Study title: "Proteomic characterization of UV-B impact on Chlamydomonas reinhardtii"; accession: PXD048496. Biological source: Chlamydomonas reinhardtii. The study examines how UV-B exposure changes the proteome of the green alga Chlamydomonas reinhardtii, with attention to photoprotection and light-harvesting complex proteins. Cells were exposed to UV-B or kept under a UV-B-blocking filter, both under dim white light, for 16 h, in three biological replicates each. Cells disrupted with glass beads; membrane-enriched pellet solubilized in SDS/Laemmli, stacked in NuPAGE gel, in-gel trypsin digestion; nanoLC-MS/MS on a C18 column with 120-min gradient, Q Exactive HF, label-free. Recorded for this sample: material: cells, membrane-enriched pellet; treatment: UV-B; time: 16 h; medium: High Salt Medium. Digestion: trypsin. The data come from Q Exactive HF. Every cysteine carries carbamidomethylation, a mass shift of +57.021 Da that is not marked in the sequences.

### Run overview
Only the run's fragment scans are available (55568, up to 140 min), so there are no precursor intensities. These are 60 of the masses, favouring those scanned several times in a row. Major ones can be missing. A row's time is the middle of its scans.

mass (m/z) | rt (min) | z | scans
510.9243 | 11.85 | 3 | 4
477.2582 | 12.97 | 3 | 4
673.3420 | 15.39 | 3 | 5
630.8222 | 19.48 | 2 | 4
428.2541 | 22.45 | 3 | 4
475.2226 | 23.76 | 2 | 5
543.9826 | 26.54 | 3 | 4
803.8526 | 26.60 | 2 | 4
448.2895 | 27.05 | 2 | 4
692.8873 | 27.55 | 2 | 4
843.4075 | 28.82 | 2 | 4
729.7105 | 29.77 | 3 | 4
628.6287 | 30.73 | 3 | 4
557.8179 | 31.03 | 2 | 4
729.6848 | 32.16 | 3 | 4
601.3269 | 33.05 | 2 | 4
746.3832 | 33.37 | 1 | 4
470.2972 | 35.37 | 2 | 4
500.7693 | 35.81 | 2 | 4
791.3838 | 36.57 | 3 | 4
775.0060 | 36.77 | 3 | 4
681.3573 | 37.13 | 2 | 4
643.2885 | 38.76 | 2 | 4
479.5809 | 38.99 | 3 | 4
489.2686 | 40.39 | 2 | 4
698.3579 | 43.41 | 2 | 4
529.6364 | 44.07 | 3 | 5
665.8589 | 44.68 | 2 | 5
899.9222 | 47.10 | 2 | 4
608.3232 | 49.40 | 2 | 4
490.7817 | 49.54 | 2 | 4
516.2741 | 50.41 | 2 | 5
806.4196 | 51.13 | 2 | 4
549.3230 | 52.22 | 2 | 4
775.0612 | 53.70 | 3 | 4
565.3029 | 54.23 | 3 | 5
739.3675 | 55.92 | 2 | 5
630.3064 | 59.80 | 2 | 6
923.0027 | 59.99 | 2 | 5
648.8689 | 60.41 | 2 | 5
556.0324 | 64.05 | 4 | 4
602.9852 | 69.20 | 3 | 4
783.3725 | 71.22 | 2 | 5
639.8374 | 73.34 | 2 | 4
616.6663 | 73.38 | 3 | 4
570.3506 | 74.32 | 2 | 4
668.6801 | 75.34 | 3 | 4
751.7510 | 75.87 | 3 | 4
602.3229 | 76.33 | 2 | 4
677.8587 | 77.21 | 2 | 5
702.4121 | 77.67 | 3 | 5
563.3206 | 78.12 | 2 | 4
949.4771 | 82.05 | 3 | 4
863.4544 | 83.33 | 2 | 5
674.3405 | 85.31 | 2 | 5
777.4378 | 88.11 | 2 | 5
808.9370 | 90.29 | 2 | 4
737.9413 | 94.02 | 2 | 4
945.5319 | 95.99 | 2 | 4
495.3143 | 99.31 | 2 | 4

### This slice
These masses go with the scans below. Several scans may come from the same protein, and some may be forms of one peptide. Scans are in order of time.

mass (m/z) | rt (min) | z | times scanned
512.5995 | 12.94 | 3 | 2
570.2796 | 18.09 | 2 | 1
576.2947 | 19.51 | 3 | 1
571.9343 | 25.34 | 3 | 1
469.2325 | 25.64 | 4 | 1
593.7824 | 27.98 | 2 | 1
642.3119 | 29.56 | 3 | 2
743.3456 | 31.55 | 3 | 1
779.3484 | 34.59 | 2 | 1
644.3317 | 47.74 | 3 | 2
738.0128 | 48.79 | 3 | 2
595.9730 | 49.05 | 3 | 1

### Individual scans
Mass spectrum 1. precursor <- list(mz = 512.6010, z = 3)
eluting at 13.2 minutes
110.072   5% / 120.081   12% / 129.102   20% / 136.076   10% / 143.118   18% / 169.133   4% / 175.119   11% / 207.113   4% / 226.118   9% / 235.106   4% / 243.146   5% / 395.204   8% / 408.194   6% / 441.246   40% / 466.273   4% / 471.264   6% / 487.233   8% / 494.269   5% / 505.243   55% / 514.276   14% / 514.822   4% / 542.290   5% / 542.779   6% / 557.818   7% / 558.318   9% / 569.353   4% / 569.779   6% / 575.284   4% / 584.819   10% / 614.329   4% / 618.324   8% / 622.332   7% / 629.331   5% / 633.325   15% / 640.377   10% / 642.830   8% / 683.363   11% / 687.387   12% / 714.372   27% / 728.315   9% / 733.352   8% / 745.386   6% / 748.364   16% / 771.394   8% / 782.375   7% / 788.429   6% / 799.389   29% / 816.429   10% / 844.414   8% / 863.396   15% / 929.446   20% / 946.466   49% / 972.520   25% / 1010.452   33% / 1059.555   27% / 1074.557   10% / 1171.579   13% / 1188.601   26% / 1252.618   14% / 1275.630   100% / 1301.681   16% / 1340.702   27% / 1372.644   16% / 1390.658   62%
Peptide candidates:
1. GIINKFDDKPGGM(+15.99)K (confidence 99%)
From: Elongation factor G, chloroplastic (CHLRE_02g076250v5, A0A2K3E076)
Fragment assignments:
ion	m/z
immonium F	120.081
y1-H2O+	129.102
a2+	143.118
y4+	408.194
y5-CH4SO+	441.246
y5+	505.243
y10++	569.779
y7+	748.364
b7-NH3+	771.394
b7+	788.429
y8-CH4SO+	799.389
y8+	863.396
y9-CH4SO+	946.466
y9+	1010.452
y10-CH4SO+	1074.557
y11-CH4SO+	1188.601
y11+	1252.618
y12-CH4SO+	1301.681
b13-NH3+	1372.644

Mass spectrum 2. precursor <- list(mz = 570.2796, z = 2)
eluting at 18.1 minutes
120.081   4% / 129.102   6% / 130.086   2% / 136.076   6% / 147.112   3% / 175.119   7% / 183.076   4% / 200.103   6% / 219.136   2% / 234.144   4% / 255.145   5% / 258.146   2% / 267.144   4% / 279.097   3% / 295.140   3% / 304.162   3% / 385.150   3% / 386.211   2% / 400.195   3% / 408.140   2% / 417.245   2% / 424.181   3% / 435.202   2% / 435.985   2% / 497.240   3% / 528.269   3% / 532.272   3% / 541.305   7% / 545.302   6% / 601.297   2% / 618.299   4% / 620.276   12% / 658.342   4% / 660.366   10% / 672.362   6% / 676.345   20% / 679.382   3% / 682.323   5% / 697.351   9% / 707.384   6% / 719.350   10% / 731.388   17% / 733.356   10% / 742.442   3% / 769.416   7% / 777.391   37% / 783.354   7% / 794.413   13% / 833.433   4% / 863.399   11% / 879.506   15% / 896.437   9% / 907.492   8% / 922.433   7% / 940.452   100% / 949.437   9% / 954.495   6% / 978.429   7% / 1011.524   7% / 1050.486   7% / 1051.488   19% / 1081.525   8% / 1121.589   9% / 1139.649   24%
Peptide candidates:
1. AQYTMQLER (confidence 99%)
From: Elongation factor G, chloroplastic (CHLRE_02g076250v5, A0A2K3E076)
Fragment assignments:
ion	m/z
immonium Y	136.076
y1+	175.119
b2-NH3+	183.076
b2+	200.103
y2+	304.162
y3+	417.245
y4+	545.302
y5+	676.345
y6+	777.391
y7+	940.452
y8-NH3+	1051.488

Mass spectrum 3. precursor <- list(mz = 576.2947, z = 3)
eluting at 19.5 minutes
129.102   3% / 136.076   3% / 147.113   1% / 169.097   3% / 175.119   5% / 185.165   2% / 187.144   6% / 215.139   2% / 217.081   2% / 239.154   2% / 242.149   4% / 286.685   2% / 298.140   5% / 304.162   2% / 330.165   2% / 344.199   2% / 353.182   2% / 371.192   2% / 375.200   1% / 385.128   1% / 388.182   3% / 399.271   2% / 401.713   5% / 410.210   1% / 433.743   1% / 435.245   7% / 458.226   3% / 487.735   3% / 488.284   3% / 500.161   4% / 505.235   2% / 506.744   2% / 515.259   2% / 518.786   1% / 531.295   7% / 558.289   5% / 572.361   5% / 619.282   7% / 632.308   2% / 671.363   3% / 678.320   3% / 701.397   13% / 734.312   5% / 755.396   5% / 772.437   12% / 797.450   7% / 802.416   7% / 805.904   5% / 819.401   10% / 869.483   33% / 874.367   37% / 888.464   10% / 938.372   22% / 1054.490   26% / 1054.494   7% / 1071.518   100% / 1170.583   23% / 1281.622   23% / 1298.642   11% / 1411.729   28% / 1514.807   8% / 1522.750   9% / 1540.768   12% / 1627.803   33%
Peptide candidates:
1. VSELQVPGDDDQRLR (confidence 99%)
From: Bifunctional lysine-specific demethylase and histidyl-hydroxylase (CHLRE_07g356600v5, A0A2K3DLP9)
Fragment assignments:
ion	m/z
b2-H2O+	169.097
y1+	175.119
internal SE	217.081
internal LQ	242.149
y4++	286.685
b3-H2O+	298.140
internal SEL	330.165
y5++	344.199
internal ELQ-H2O	353.182
internal ELQ	371.192
y6++	401.713
internal SELQ	458.226
y8++	487.735
internal PGDDD	500.161
y4+	572.361
y6+	802.416
y9-NH3+	1054.490
y9+	1071.518
y10+	1170.583
y11-NH3+	1281.622
y11+	1298.642
y12+	1411.729
y13-H2O+	1522.750
y13+	1540.768
y14+	1627.803

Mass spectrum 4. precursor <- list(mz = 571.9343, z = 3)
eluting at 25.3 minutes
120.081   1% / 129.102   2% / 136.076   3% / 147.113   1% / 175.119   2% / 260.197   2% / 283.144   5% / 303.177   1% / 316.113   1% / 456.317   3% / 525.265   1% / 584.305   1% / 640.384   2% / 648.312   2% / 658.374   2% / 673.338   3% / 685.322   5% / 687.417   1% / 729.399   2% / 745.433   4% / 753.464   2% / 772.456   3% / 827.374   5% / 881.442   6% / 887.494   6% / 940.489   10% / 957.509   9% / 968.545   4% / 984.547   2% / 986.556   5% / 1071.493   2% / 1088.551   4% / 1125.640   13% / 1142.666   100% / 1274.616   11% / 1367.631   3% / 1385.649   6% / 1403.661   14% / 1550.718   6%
Peptide candidates:
1. YFEGEMPDEATIRR (confidence 99%)
From: Elongation factor G, chloroplastic (CHLRE_02g076250v5, A0A2K3E076)
Fragment assignments:
ion	m/z
immonium F	120.081
immonium Y	136.076
y1+	175.119
a2+	283.144
internal EGE	316.113
y6+	745.433
y8-NH3+	940.489
y8+	957.509
y9+	1088.551
y11+	1274.616
y12-H2O+	1385.649
y12+	1403.661
y13+	1550.718

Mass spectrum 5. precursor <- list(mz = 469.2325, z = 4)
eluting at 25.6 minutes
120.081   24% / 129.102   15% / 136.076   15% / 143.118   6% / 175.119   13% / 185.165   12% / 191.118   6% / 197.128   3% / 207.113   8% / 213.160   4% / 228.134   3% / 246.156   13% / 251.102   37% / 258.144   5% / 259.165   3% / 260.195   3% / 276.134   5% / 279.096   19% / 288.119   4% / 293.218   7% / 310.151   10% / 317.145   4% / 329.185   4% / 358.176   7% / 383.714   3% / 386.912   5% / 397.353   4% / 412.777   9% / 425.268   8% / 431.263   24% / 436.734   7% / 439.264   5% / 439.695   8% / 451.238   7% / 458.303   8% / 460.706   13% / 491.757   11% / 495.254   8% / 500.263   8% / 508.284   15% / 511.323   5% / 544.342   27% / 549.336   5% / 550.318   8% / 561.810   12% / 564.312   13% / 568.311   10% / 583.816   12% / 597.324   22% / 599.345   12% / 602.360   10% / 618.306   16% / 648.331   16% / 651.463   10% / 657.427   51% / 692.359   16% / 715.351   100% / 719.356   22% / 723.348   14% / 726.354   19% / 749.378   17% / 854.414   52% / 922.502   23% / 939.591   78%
Peptide candidates:
1. ASFADSEALKQLHDDAR (confidence 99%)
From: Bifunctional lysine-specific demethylase and histidyl-hydroxylase (CHLRE_07g356600v5, A0A2K3DLP9)
Fragment assignments:
ion	m/z
immonium F	120.081
y1+	175.119
y2+	246.156
y8++	491.757
y10++	583.816
y11++	648.331
y6+	726.354
y13++	749.378
y7+	854.414

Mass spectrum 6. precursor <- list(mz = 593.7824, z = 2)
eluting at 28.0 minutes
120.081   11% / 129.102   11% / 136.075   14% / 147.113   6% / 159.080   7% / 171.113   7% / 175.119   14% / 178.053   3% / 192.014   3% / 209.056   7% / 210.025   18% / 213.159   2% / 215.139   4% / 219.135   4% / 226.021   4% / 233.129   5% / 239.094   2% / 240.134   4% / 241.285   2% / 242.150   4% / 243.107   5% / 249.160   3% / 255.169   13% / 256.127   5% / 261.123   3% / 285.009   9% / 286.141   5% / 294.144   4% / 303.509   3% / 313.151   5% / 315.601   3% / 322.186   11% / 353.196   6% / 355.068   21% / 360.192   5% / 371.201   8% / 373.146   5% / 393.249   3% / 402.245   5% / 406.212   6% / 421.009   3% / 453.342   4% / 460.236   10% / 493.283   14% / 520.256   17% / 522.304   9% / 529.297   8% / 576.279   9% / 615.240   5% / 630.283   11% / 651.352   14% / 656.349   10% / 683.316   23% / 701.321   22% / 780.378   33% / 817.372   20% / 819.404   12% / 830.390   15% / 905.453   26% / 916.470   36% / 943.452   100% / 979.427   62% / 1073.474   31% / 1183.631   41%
Peptide candidates:
1. LGADFYNCVK (confidence 99%)
From: Elongation factor G, chloroplastic (CHLRE_02g076250v5, A0A2K3E076)
Fragment assignments:
ion	m/z
immonium F	120.081
y1-H2O+	129.102
immonium Y	136.075
y1+	147.113
b2+	171.113
b3+	242.150
y3+	406.212
y4+	520.256
y5+	683.316
y6+	830.390
y9+	1073.474

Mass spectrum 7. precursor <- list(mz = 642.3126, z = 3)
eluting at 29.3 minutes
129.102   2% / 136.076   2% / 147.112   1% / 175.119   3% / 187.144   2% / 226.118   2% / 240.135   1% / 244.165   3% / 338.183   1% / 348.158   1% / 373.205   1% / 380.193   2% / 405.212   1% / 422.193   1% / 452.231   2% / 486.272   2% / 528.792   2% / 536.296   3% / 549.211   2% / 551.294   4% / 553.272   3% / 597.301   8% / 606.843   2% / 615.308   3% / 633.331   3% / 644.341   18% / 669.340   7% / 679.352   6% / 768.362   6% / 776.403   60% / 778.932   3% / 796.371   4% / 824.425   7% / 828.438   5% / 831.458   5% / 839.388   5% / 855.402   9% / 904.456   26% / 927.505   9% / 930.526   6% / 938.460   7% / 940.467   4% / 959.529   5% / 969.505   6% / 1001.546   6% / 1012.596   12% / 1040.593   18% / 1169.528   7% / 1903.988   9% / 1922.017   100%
Peptide candidates:
1. EFKVECEVGAPQVNYR (confidence 99%)
From: Elongation factor G, chloroplastic (CHLRE_02g076250v5, A0A2K3E076)
Fragment assignments:
ion	m/z
immonium Y	136.076
y1+	175.119
internal GAP	226.118
y2+	338.183
y6-NH3++	380.193
b3+	405.212
y3+	452.231
b4-H2O+	486.272
y4+	551.294
b5-H2O+	615.308
b5+	633.331
y5+	679.352
y6+	776.403
y8+	904.456

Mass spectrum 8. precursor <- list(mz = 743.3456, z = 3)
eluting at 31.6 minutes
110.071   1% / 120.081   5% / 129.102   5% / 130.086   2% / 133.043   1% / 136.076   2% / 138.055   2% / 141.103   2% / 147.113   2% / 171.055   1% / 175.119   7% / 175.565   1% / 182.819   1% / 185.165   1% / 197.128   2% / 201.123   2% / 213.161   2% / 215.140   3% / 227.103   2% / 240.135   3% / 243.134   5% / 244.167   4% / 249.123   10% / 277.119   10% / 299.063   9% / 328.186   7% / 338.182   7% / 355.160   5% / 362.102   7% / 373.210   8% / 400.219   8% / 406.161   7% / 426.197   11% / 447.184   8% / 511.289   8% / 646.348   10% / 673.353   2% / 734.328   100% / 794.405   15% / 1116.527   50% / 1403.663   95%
Peptide candidates:
1. FEELEIPADM(+15.99)QDKAQEYR (confidence 90%)
From: Elongation factor G, chloroplastic (CHLRE_02g076250v5, A0A2K3E076)
Fragment assignments:
ion	m/z
immonium F	120.081
immonium Y	136.076
y1+	175.119
a2+	249.123
b2+	277.119
y2+	338.182
b3+	406.161
y12++	734.328
y12-CH4SO+	1403.663

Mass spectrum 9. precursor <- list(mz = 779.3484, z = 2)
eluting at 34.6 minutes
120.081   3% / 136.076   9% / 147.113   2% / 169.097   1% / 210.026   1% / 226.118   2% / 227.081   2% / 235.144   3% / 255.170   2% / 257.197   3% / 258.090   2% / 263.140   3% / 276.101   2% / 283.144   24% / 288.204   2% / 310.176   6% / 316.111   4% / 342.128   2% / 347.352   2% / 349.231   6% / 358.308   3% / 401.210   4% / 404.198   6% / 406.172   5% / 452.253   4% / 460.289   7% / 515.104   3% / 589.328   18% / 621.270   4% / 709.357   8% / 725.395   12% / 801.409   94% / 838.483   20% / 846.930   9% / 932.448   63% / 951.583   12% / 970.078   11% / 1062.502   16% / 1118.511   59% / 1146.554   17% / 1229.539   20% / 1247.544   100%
Relative to scan 4, the neutral mass is about 156.10 Da lighter. Moved by the same mass: scan 4's y6+ to 589.328 (y5+ here), y8+ to 801.409 (y7+ here), y9+ to 932.448 (y8+ here), y11+ to 1118.511 (y10+ here), y12+ to 1247.544 (y11+ here).
Peptide candidates:
1. YFEGEMPDEATIR (confidence 99%)
From: Elongation factor G, chloroplastic (CHLRE_02g076250v5, A0A2K3E076)
Fragment assignments:
ion	m/z
immonium F	120.081
immonium Y	136.076
a2+	283.144
y2+	288.204
internal EGE	316.111
internal PDE	342.128
y7++	401.210
y4+	460.289
y5+	589.328
y7+	801.409
y8+	932.448
y10+	1118.511
y11-H2O+	1229.539
y11+	1247.544

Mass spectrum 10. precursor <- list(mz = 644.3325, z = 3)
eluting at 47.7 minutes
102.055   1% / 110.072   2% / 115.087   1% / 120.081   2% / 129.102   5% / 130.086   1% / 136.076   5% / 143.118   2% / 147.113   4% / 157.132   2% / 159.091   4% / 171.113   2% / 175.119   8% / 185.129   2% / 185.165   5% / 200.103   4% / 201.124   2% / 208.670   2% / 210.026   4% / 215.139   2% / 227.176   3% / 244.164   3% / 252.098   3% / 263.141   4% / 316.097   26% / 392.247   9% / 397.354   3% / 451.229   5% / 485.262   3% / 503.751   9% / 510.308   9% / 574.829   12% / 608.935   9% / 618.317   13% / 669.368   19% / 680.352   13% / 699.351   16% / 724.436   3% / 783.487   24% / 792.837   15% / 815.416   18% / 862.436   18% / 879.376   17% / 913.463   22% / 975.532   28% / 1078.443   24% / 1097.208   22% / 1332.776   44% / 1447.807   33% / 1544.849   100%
Peptide candidates:
1. (-17.03)-QGM(+15.99)APDALEHVPLELRR (confidence 99%)
From: Bifunctional lysine-specific demethylase and histidyl-hydroxylase (CHLRE_07g356600v5, A0A2K3DLP9)
Fragment assignments:
ion	m/z
immonium E	102.055
immonium H	110.072
y1+	175.119
internal AL	185.129
b3-CH4SO+	252.098
b3+	316.097
y6++	392.247
internal ALEH	451.229
y8++	510.308
y9++	574.829
y6+	783.487
y11+	1332.776
y12+	1447.807
y13+	1544.849

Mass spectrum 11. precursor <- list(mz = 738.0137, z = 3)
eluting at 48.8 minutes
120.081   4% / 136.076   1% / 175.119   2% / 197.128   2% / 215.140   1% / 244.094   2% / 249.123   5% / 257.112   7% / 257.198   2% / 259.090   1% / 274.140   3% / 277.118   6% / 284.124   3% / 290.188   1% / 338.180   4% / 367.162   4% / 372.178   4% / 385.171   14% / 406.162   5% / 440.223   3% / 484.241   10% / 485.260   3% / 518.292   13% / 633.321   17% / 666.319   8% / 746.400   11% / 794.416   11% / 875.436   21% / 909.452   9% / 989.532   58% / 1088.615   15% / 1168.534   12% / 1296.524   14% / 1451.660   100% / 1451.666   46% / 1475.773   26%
Against scan 8, the neutral mass is about 16.00 Da lighter. The peaks in common include scan 8's b2+, b3+, y1+ and y2+.
Peptide candidates:
1. FEELEIPADMQDKAQEYR (confidence 99%)
From: Elongation factor G, chloroplastic (CHLRE_02g076250v5, A0A2K3E076)
Fragment assignments:
ion	m/z
immonium F	120.081
immonium Y	136.076
y1+	175.119
a2+	249.123
b2+	277.118
internal PAD	284.124
y2+	338.180
internal EEL	372.178
b3+	406.162
internal ELEI	485.260
y5+	666.319
y6+	794.416
y7+	909.452
y9+	1168.534
y12+	1451.660

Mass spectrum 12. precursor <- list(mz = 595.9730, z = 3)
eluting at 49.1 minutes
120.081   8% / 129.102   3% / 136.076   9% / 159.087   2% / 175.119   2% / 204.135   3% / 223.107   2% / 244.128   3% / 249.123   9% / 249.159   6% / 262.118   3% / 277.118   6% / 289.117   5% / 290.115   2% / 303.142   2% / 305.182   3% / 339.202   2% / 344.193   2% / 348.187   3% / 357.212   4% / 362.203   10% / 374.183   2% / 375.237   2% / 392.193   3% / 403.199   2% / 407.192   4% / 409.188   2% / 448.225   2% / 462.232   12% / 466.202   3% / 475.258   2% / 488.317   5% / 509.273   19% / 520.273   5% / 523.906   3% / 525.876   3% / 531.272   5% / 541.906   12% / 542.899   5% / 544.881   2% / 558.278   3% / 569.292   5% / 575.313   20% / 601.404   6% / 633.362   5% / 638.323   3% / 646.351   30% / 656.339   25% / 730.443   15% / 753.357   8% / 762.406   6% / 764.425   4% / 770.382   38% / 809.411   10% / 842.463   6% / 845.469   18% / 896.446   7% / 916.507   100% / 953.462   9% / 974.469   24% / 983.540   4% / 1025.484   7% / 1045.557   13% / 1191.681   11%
Peptide candidates:
1. IYSGVLEAGSYALNSNK (confidence 99%)
From: Elongation factor G, chloroplastic (CHLRE_02g076250v5, A0A2K3E076)
Fragment assignments:
ion	m/z
y1-H2O+	129.102
immonium Y	136.076
y4-NH3++	223.107
y2-NH3+	244.128
a2+	249.159
y3+	348.187
internal SGVL	357.212
b4-H2O+	403.199
internal YSGV	407.192
y4+	462.232
b5+	520.273
y5-NH3+	558.278
y5+	575.313
b6+	633.362
y6+	646.351
b7+	762.406
y7+	809.411
y8+	896.446
y9+	953.462
Likely also present: AGSGFNFFGTGK, charge 2, m/z 595.29; its peaks: y2+ 204.135, y3+ 305.182, y4+ 362.203, y5+ 509.273, y6+ 656.339, y7+ 770.382, y9+ 974.469

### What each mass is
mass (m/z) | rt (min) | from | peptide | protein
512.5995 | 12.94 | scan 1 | GIINKFDDKPGGM(+15.99)K | Elongation factor G, chloroplastic (A0A2K3E076)
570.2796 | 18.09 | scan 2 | AQYTMQLER | Elongation factor G, chloroplastic (A0A2K3E076)
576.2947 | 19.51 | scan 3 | VSELQVPGDDDQRLR | Bifunctional lysine-specific demethylase and histidyl-hydroxylase (A0A2K3DLP9)
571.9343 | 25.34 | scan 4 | YFEGEMPDEATIRR | Elongation factor G, chloroplastic (A0A2K3E076)
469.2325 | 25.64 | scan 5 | ASFADSEALKQLHDDAR | Bifunctional lysine-specific demethylase and histidyl-hydroxylase (A0A2K3DLP9)
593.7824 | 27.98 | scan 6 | LGADFYNCVK | Elongation factor G, chloroplastic (A0A2K3E076)
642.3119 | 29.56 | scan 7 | EFKVECEVGAPQVNYR | Elongation factor G, chloroplastic (A0A2K3E076)
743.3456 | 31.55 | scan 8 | FEELEIPADM(+15.99)QDKAQEYR | Elongation factor G, chloroplastic (A0A2K3E076)
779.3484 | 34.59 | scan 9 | YFEGEMPDEATIR | Elongation factor G, chloroplastic (A0A2K3E076)
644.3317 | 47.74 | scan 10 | (-17.03)-QGM(+15.99)APDALEHVPLELRR | Bifunctional lysine-specific demethylase and histidyl-hydroxylase (A0A2K3DLP9)
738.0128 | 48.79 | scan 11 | FEELEIPADMQDKAQEYR | Elongation factor G, chloroplastic (A0A2K3E076)
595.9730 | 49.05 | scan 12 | IYSGVLEAGSYALNSNK | Elongation factor G, chloroplastic (A0A2K3E076)

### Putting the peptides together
- Scans 1, 2, 4, 6, 7, 8, 9, 11 and 12: 8 peptides of Elongation factor G, chloroplastic (CHLRE_02g076250v5, A0A2K3E076). These scans cover residues 218-227, 273-290, 308-321, 409-425, 547-562, 707-720 and 746-754 of its 776 residues.
- Scans 3, 5 and 10: 3 peptides of Bifunctional lysine-specific demethylase and histidyl-hydroxylase (CHLRE_07g356600v5, A0A2K3DLP9). These scans cover residues 165-181, 324-340 and 638-652 of its 774 residues.